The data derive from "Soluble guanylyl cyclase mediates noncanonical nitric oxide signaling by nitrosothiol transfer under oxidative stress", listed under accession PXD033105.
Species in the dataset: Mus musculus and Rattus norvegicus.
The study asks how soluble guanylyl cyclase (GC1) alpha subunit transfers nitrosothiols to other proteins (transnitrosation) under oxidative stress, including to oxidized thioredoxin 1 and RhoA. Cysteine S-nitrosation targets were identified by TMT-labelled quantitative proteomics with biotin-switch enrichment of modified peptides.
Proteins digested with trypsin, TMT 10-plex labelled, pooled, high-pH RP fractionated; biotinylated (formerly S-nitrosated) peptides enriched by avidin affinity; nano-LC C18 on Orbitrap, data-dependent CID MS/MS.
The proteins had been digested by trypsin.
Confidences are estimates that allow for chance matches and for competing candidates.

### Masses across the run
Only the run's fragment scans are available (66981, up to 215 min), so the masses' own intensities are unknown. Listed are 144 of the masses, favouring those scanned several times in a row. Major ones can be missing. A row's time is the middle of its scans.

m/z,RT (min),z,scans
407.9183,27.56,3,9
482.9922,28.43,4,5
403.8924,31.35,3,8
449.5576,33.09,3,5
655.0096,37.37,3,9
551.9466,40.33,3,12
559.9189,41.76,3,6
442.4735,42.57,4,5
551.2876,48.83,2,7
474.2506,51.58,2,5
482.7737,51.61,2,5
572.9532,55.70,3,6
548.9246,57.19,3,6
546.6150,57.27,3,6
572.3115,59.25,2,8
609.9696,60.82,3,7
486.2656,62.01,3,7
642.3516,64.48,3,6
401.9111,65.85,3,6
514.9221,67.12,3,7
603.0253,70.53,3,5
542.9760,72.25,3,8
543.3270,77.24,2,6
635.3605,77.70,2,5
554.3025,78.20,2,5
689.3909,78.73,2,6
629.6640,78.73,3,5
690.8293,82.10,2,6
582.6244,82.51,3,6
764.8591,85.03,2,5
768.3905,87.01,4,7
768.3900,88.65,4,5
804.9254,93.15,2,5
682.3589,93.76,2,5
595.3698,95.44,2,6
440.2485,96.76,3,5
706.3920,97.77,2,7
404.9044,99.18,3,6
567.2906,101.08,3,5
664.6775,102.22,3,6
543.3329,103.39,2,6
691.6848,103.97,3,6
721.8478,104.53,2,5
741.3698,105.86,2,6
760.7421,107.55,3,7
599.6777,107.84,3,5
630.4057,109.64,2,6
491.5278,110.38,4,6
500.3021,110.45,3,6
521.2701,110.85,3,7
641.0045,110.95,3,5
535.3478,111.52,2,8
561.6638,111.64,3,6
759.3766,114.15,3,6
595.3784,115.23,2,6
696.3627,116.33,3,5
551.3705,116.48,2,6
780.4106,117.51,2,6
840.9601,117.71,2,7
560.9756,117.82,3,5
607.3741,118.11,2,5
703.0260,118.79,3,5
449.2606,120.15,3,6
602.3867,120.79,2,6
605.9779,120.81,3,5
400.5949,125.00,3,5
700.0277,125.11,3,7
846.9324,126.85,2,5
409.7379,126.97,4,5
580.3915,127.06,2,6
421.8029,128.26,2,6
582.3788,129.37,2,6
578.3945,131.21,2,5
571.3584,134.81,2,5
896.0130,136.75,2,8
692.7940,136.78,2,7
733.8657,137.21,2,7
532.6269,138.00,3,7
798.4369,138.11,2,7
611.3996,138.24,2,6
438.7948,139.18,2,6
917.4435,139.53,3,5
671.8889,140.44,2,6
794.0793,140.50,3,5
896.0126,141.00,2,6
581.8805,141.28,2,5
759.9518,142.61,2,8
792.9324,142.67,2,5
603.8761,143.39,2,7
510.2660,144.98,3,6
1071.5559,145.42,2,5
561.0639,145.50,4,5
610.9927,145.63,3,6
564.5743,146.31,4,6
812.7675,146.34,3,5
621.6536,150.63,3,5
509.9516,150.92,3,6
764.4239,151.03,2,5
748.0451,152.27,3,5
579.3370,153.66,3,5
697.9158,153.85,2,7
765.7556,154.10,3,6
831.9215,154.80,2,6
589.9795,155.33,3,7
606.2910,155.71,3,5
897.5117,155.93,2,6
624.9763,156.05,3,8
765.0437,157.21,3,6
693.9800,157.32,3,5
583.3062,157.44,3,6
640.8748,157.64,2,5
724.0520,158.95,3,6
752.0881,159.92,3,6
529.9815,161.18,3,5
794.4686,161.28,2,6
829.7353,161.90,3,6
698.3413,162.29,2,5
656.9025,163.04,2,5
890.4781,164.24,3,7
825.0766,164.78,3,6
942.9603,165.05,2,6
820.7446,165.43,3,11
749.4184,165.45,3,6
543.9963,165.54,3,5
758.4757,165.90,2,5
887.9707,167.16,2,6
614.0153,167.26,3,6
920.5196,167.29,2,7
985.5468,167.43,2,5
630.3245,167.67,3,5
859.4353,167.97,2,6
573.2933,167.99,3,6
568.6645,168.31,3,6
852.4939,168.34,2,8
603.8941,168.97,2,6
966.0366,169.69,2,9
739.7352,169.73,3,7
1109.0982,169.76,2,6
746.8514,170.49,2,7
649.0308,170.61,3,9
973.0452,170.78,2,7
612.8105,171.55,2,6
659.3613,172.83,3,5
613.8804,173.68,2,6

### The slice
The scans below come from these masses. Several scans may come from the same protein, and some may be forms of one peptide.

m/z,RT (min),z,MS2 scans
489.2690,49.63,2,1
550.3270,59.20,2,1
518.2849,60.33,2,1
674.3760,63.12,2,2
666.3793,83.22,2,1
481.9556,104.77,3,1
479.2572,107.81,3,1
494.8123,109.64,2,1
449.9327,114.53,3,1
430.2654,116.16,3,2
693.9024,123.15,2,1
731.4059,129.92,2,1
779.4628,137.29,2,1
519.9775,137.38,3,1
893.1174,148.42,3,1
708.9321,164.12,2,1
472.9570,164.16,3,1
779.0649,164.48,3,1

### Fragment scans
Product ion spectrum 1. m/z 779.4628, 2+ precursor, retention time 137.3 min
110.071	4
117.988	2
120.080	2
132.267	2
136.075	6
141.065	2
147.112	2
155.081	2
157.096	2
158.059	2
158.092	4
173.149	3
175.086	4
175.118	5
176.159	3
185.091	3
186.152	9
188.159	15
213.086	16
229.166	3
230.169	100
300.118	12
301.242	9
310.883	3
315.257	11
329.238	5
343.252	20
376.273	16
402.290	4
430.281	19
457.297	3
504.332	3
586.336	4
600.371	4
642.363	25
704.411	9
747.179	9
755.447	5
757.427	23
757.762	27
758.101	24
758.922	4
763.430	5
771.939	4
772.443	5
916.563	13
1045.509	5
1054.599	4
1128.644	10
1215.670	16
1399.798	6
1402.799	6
Shortlist:
1. (+229.16)-LSPDIVAEQK(+229.16) 0.99
From: NAD(P)H dehydrogenase [quinone] 1 (Nqo1, P05982, Rattus norvegicus)
Marked peaks:
  230.169 tag ion
  642.363 b4
  343.252 b1
  430.281 b2
  1215.670 y9
  376.273 y1
  916.563 y6
  300.118 internal-SPD
  315.257 a1
  1128.644 y8
  704.411 y4
  755.447 b5
  1054.599 b8
  402.290 a2
  504.332 y2

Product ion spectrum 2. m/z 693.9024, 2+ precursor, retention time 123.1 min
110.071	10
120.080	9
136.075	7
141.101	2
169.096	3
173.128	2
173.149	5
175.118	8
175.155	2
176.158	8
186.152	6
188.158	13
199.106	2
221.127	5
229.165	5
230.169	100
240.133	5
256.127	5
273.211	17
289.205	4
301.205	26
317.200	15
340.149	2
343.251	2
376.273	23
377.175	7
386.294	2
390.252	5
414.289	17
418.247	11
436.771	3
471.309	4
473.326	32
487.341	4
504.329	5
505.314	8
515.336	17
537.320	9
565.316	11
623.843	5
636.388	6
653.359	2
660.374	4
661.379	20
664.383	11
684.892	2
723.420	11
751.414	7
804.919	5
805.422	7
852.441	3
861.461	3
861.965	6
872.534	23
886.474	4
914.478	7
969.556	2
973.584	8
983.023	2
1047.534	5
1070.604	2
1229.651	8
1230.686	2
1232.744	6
Shortlist:
1. (+229.16)-STFVSYPK(+229.16) 0.99
From: Polyprenal reductase (Srd5a3, Q5RJM1, Rattus norvegicus)
Marked peaks:
  230.169 tag ion
  473.326 y2
  376.273 y1
  317.200 b1
  418.247 b2
  565.316 b3
  723.420 y4
  664.383 b4
  120.080 imm. F
  537.320 a3
  136.075 imm. Y
  751.414 b5
  914.478 b6
  636.388 y3
  390.252 a2
  289.205 a1
  969.556 y6
  1070.604 y7
  684.892 prec-H2O++

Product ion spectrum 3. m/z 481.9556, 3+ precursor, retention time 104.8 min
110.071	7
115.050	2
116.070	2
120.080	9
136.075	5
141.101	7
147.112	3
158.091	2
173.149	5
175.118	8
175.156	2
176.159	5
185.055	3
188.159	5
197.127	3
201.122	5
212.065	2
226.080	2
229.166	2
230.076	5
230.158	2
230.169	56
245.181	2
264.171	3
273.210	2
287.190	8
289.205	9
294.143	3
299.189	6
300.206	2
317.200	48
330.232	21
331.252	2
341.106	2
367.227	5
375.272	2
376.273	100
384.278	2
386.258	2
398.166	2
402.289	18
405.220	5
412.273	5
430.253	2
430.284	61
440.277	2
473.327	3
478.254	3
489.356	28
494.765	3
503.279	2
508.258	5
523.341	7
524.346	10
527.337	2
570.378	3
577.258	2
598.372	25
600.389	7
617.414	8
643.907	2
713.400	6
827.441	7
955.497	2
Shortlist:
1. (+229.16)-SIPADNQIK(+229.16) 0.99
From: NAD(P)H dehydrogenase [quinone] 1 (Nqo1, P05982, Rattus norvegicus)
Marked peaks:
  376.273 y1
  430.284 b2
  230.169 tag ion
  317.200 b1
  489.356 y2
  598.372 b4
  402.289 a2
  289.205 a1
  617.414 y3
  600.389 y3-NH3
  827.441 b6
  713.400 b5
  412.273 b2-H2O
  230.076 internal-DN
  570.378 a4
  398.166 internal-PADN
  955.497 b7
  527.337 b3
  245.181 y2++

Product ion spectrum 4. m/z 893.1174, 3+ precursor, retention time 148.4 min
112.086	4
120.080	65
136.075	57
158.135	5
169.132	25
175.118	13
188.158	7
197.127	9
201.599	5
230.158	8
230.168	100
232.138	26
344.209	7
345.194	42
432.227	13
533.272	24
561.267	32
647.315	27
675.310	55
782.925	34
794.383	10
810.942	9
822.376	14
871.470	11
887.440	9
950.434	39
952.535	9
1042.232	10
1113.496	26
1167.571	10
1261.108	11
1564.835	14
Shortlist:
1. (+229.16)-DSENFQYPVESSLAYK(+229.16)EGR 0.99
From: NAD(P)H dehydrogenase [quinone] 1 (Nqo1, P05982, Rattus norvegicus)
Marked peaks:
  230.168 tag ion
  120.080 imm. F
  136.075 imm. Y
  675.310 b4
  345.194 b1
  950.434 b6
  782.925 y12++
  561.267 b3
  647.315 a4
  1113.496 b7
  232.138 y2
  169.132 internal-PV-CO
  533.272 a3
  822.376 b5
  1564.835 y12
  432.227 b2
  175.118 y1
  794.383 a5
  887.440 prec-NH3+++
  952.535 y6
  197.127 internal-PV
  112.086 imm. R-NH3

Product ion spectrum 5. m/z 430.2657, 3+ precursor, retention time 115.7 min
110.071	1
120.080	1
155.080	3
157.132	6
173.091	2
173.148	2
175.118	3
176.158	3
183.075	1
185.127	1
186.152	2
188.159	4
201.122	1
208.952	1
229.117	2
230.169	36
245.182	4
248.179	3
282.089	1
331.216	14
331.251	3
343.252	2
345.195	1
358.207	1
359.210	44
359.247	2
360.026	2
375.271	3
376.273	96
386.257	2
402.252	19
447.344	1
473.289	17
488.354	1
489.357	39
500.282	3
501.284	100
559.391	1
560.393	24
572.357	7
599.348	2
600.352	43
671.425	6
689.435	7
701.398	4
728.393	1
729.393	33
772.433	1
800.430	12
Shortlist:
1. (+229.16)-EAAVEALK(+229.16) 0.99
From: NAD(P)H dehydrogenase [quinone] 1 (Nqo1, P05982, Rattus norvegicus)
Marked peaks:
  501.284 b3
  376.273 y1
  359.210 b1
  600.352 b4
  489.357 y2
  230.169 tag ion
  729.393 b5
  560.393 y3
  402.252 a2
  473.289 a3
  331.216 a1
  800.430 b6
  572.357 a4
  689.435 y4
  157.132 internal-AL-CO
  671.425 y4-H2O
  245.182 y2++
  701.398 a5
  229.117 internal-VE
  359.247 y1-NH3
  201.122 internal-VE-CO
  185.127 internal-AL
  772.433 a6

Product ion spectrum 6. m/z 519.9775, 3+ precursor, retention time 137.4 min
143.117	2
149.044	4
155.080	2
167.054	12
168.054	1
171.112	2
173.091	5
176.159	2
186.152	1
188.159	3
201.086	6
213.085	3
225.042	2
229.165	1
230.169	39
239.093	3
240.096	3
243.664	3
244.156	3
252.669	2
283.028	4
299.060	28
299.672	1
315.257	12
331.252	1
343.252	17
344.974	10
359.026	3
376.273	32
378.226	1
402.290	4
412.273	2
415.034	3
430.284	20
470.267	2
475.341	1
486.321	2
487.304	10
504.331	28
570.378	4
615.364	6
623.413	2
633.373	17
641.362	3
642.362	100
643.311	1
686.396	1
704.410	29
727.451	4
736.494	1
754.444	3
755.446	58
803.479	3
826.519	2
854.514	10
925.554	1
The same neutral mass as scan 1, at another charge and at about the same time. The peaks in common include that scan's b1, b2, b4, b5, y1, y2 and y4.
Shortlist:
1. (+229.16)-LSPDIVAEQK(+229.16) 0.99
From: NAD(P)H dehydrogenase [quinone] 1 (Nqo1, P05982, Rattus norvegicus)
Marked peaks:
  642.362 b4
  755.446 b5
  230.169 tag ion
  376.273 y1
  704.410 y4
  504.331 y2
  430.284 b2
  343.252 b1
  633.373 y3
  315.257 a1
  487.304 y2-NH3
  854.514 b6
  615.364 y3-H2O
  201.086 internal-AE
  173.091 internal-AE-CO
  727.451 a5
  402.290 a2
  213.085 internal-PD
  244.156 y2-NH3++
  803.479 y5
  486.321 y2-H2O
  412.273 b2-H2O
  826.519 a6
  143.117 internal-VA-CO
  171.112 internal-VA
  252.669 y2++
  925.554 b7
  686.396 y4-H2O

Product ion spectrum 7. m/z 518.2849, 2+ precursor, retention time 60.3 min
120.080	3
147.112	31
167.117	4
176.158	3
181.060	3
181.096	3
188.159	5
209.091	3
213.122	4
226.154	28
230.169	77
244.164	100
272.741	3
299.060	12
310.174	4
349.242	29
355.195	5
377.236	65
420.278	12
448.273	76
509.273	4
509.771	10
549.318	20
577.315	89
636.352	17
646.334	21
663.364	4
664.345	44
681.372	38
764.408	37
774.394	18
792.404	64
Shortlist: no reliable match

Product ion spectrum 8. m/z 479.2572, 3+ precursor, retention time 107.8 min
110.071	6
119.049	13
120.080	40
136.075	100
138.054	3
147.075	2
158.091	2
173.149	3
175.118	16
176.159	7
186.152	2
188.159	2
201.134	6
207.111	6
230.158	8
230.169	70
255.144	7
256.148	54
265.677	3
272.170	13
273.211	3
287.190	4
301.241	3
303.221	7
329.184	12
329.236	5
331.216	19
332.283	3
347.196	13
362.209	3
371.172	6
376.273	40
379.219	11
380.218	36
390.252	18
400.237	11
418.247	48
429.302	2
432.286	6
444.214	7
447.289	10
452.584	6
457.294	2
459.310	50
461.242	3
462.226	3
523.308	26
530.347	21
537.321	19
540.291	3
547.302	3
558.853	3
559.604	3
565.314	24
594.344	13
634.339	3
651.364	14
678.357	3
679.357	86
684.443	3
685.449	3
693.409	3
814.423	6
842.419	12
Shortlist:
1. (+229.16)-TSFNYAM(+15.99)K(+229.16) 0.99
From: NAD(P)H dehydrogenase [quinone] 1 (Nqo1, P05982, Rattus norvegicus)
Marked peaks:
  136.075 imm. Y
  679.357 b4
  230.169 tag ion
  459.310 y2-CH4SO
  418.247 b2
  120.080 imm. F
  376.273 y1
  523.308 y2
  565.314 b3
  530.347 y3-CH4SO
  537.321 a3
  331.216 b1
  390.252 a2
  651.364 a4
  594.344 y3
  842.419 b5
  400.237 b2-H2O
  303.221 a1
  814.423 a5
  693.409 y4-CH4SO
  547.302 b3-H2O

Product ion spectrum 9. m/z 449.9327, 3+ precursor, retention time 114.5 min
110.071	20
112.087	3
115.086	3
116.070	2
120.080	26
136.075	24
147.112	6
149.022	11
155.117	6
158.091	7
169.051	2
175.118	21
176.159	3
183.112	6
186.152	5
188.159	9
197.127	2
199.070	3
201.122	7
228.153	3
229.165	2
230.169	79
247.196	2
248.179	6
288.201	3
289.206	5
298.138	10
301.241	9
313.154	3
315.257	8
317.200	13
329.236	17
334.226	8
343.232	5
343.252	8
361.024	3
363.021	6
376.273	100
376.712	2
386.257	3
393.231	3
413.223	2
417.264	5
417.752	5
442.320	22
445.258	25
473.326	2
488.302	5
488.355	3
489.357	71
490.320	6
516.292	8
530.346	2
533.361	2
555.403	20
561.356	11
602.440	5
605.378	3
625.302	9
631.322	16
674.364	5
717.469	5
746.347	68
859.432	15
Shortlist:
1. (+229.16)-SQADDLLK(+229.16) 0.99
From: Dystrophin (Dmd, P11530, Rattus norvegicus)
Marked peaks:
  376.273 y1
  230.169 tag ion
  489.357 y2
  746.347 b5
  445.258 b2
  631.322 b4
  859.432 b6
  317.200 b1
  516.292 b3
  488.302 a3
  289.206 a1
  602.440 y3
  717.469 y4
  417.264 a2

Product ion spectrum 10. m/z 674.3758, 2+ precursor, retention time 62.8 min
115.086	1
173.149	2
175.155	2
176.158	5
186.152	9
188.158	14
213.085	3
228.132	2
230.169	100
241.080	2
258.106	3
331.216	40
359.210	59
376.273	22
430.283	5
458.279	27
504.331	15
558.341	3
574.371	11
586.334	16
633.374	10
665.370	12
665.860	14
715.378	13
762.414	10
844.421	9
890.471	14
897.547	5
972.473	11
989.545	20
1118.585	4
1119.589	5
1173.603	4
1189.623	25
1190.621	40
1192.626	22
Shortlist:
1. (+229.16)-EVQEEQK(+229.16) 0.99
From: NAD(P)H dehydrogenase [quinone] 1 (Nqo1, P05982, Rattus norvegicus)
Marked peaks:
  230.169 tag ion
  359.210 b1
  331.216 a1
  458.279 b2
  376.273 y1
  989.545 y6
  586.334 b3
  504.331 y2
  890.471 y5
  665.860 prec-NH3++
  715.378 b4
  665.370 prec-H2O++
  972.473 b6
  762.414 y4
  633.374 y3
  844.421 b5
  430.283 a2
  558.341 a3
  258.106 internal-QE
  228.132 internal-VQ

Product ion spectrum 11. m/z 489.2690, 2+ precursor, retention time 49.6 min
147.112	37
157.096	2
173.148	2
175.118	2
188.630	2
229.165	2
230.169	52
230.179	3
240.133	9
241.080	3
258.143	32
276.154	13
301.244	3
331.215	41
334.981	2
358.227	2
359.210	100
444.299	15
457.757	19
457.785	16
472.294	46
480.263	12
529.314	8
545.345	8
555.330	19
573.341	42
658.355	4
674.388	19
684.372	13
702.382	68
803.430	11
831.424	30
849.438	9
Shortlist:
1. (+42.01)-M(+15.99)SRTLRR 0.45
From: Mesothelin-like (Mslnl, D4AB62, Rattus norvegicus), if the peptide is right
Marked peaks:
  331.215 y2
  444.299 y3
  480.263 prec-H2O++
  545.345 y4
  175.118 y1

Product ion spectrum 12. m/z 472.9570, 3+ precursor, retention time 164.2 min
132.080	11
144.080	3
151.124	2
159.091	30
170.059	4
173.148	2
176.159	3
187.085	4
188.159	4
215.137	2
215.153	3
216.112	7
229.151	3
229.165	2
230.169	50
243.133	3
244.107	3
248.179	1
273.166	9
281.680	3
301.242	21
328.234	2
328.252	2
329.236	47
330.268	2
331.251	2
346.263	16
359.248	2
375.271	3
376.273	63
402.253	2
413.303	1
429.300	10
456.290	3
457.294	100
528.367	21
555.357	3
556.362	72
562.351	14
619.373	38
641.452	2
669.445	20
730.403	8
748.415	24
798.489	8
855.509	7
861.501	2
Shortlist:
1. (+229.16)-VQVLEGWK(+229.16) 0.99
From: NAD(P)H dehydrogenase [quinone] 1 (Nqo1, P05982, Rattus norvegicus)
Marked peaks:
  457.294 b2
  556.362 b3
  376.273 y1
  230.169 tag ion
  329.236 b1
  619.373 y3
  159.091 imm. W
  748.415 y4
  301.242 a1
  528.367 a3
  669.445 b4
  562.351 y2
  429.300 a2
  273.166 y2-NH3++
  730.403 y4-H2O
  798.489 b5
  216.112 internal-GW-CO
  855.509 b6
  243.133 internal-LE
  244.107 internal-GW
  281.680 y2++
  215.137 internal-LE-CO
  641.452 a4
  359.248 y1-NH3
  861.501 y5

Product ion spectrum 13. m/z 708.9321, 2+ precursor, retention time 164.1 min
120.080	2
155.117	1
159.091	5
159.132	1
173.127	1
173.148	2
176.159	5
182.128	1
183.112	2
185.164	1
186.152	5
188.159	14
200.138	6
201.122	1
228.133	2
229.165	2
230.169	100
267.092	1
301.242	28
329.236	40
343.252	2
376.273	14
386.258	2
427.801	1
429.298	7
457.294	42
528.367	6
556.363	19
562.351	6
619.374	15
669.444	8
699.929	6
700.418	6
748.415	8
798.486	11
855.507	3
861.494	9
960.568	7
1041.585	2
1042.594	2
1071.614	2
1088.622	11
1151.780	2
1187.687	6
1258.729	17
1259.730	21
Same neutral mass as scan 12, in a different charge state and at about the same time. Shared peaks include that scan's b4, b5, b6, y1, y2, y3, y4 and y5.
Shortlist:
1. (+229.16)-VQVLEGWK(+229.16) 0.99
From: NAD(P)H dehydrogenase [quinone] 1 (Nqo1, P05982, Rattus norvegicus)
Marked peaks:
  230.169 tag ion
  457.294 b2
  329.236 b1
  301.242 a1
  556.363 b3
  619.374 y3
  376.273 y1
  1088.622 y7
  798.486 b5
  861.494 y5
  669.444 b4
  748.415 y4
  429.298 a2
  960.568 y6
  200.138 internal-QV-CO
  528.367 a3
  699.929 prec-H2O++
  700.418 prec-NH3++
  562.351 y2
  159.091 imm. W
  855.507 b6
  1042.594 b7 isotope
  1041.585 b7
  228.133 internal-QV

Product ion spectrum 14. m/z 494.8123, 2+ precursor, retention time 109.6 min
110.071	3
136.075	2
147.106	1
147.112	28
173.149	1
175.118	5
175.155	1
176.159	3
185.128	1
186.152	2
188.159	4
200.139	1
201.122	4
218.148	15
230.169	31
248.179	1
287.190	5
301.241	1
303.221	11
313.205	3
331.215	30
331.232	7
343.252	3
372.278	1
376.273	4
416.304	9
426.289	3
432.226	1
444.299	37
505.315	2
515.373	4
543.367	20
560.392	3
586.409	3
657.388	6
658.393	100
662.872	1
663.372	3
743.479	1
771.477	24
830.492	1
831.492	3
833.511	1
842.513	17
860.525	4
Shortlist: not identified

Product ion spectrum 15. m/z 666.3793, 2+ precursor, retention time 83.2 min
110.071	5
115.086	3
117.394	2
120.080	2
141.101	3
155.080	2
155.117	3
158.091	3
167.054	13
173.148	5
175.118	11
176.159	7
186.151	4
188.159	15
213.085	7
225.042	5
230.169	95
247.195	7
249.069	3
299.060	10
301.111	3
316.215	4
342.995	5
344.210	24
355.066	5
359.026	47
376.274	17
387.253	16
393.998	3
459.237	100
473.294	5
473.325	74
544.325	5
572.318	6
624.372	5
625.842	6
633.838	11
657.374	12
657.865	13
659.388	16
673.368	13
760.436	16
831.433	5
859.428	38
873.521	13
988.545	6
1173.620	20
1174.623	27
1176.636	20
Shortlist:
1. (+229.16)-NDITGEPK(+229.16) 0.99
From: NAD(P)H dehydrogenase [quinone] 1 (Nqo1, P05982, Rattus norvegicus)
Marked peaks:
  459.237 b2
  230.169 tag ion
  473.325 y2
  859.428 b6
  344.210 b1
  376.274 y1
  659.388 y4
  760.436 y5
  657.865 prec-NH3++
  673.368 b4
  873.521 y6
  657.374 prec-H2O++
  572.318 b3
  988.545 y7
  831.433 a6
  544.325 a3
  316.215 a1

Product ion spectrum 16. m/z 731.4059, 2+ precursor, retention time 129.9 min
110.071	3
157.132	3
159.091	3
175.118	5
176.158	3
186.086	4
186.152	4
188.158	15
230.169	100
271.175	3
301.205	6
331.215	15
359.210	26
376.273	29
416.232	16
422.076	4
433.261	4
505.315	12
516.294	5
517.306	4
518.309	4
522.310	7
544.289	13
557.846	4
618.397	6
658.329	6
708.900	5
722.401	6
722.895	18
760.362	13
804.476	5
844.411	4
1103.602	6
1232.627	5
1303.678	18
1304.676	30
Shortlist:
1. (+229.16)-EGQNWLEK(+229.16) 0.99
From: Signal peptidase complex catalytic subunit SEC11C (Sec11c, Q9WTR7, Rattus norvegicus)
Marked peaks:
  230.169 tag ion
  376.273 y1
  359.210 b1
  722.895 prec-NH3++
  416.232 b2
  331.215 a1
  544.289 b3
  505.315 y2
  722.401 prec-H2O++
  658.329 b4
  618.397 y3
  1103.602 y7
  516.294 a3
  804.476 y4
  844.411 b5
  186.086 internal-GQ
  159.091 imm. W

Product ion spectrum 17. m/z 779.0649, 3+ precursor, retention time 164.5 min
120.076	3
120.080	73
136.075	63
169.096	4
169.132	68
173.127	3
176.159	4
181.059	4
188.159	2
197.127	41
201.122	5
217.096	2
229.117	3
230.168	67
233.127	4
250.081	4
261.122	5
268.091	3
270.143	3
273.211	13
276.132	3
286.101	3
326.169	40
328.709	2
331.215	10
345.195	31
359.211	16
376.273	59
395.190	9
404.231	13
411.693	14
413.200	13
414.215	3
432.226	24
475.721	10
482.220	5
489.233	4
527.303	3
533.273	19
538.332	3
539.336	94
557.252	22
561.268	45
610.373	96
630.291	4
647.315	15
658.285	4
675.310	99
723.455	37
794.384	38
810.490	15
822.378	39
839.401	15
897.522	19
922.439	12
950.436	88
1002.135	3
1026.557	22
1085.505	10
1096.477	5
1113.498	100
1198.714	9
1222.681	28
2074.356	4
Relative to scan 4, the neutral mass is about 342.16 Da lighter. Recurring here: scan 4's b1, b2, b3, b4, b5, b6 and b7. Shifted by that mass: that scan's y6 to 610.373 (y3 here), y12 to 1222.681 (y9 here).
Shortlist:
1. (+229.16)-DSENFQYPVESSLAYK(+229.16) 0.99
From: NAD(P)H dehydrogenase [quinone] 1 (Nqo1, P05982, Rattus norvegicus)
Marked peaks:
  1113.498 b7
  675.310 b4
  610.373 y3
  539.336 y2
  950.436 b6
  120.080 imm. F
  169.132 internal-PV-CO
  230.168 tag ion
  136.075 imm. Y
  376.273 y1
  561.268 b3
  197.127 internal-PV
  326.169 internal-PVE
  822.378 b5
  794.384 a5
  723.455 y4
  345.195 b1
  1222.681 y9
  432.226 b2
  1026.557 y7
  533.273 a3
  897.522 y6
  647.315 a4
  810.490 y5
  413.200 internal-PVES
  404.231 a2
  922.439 a6
  1085.505 a7
  201.122 internal-SL
  261.122 internal-YP
  1096.477 b7-NH3
  233.127 internal-YP-CO
  658.285 b4-NH3
  489.233 internal-YPVE
  229.117 internal-VE
  173.127 internal-SL-CO
  414.215 b2-H2O
  276.132 internal-FQ

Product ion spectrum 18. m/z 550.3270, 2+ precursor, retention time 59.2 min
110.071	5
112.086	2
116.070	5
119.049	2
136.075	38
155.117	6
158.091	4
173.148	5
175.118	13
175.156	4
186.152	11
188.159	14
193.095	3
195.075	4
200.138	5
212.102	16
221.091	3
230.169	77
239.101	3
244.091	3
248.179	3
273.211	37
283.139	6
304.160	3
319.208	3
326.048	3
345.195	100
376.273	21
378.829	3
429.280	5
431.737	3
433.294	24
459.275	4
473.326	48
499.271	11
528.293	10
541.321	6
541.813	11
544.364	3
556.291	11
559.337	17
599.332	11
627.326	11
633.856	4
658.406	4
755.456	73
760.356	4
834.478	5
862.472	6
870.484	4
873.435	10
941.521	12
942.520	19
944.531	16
Shortlist:
1. (+229.16)-DGPAGPK(+229.16) 0.65
2. (+229.16)-DGPGAPK(+229.16) 0.05
The order of two neighbouring residues is in doubt.
From: Collagen type IX alpha 3 chain (Col9a3, D3ZX71, Rattus norvegicus), if the peptide is right
Marked peaks for the first candidate:
  345.195 b1
  230.169 tag ion
  755.456 y6
  473.326 y2
  376.273 y1
  599.332 a5
  541.813 prec-NH3++
  499.271 b3
  627.326 b5
  541.321 prec-H2O++
  283.139 internal-GPAG

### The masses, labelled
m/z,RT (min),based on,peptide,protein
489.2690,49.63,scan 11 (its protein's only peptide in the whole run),(+42.01)-M(+15.99)SRTLRR (only a guess),"Mslnl, if the peptide is right (rests on one peptide)"
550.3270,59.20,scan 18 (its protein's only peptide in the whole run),(+229.16)-DGPAGPK(+229.16) (uncertain),"Col9a3, if the peptide is right (rests on one peptide)"
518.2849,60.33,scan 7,not assigned,-
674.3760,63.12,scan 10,(+229.16)-EVQEEQK(+229.16),Nqo1
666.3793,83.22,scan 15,(+229.16)-NDITGEPK(+229.16),Nqo1
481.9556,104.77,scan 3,(+229.16)-SIPADNQIK(+229.16),Nqo1
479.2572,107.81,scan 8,(+229.16)-TSFNYAM(+15.99)K(+229.16),Nqo1
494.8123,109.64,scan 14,not assigned,-
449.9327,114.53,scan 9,(+229.16)-SQADDLLK(+229.16),Dmd
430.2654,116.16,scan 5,(+229.16)-EAAVEALK(+229.16),Nqo1
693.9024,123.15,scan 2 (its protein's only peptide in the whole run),(+229.16)-STFVSYPK(+229.16),Srd5a3 (rests on one peptide)
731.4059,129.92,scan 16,(+229.16)-EGQNWLEK(+229.16),Sec11c
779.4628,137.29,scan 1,(+229.16)-LSPDIVAEQK(+229.16),Nqo1
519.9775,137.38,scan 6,(+229.16)-LSPDIVAEQK(+229.16),Nqo1
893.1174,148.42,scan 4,(+229.16)-DSENFQYPVESSLAYK(+229.16)EGR,Nqo1
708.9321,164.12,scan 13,(+229.16)-VQVLEGWK(+229.16),Nqo1
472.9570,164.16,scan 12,(+229.16)-VQVLEGWK(+229.16),Nqo1
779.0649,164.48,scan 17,(+229.16)-DSENFQYPVESSLAYK(+229.16),Nqo1

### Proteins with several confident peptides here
- Scans 1, 3, 4, 5, 6, 8, 10, 12, 13, 15 and 17: 9 peptides of NAD(P)H dehydrogenase [quinone] 1 (Nqo1, P05982, Rattus norvegicus). These scans cover residues 16-31, 54-90, 202-209, 242-248 and 263-271 of its 274 residues.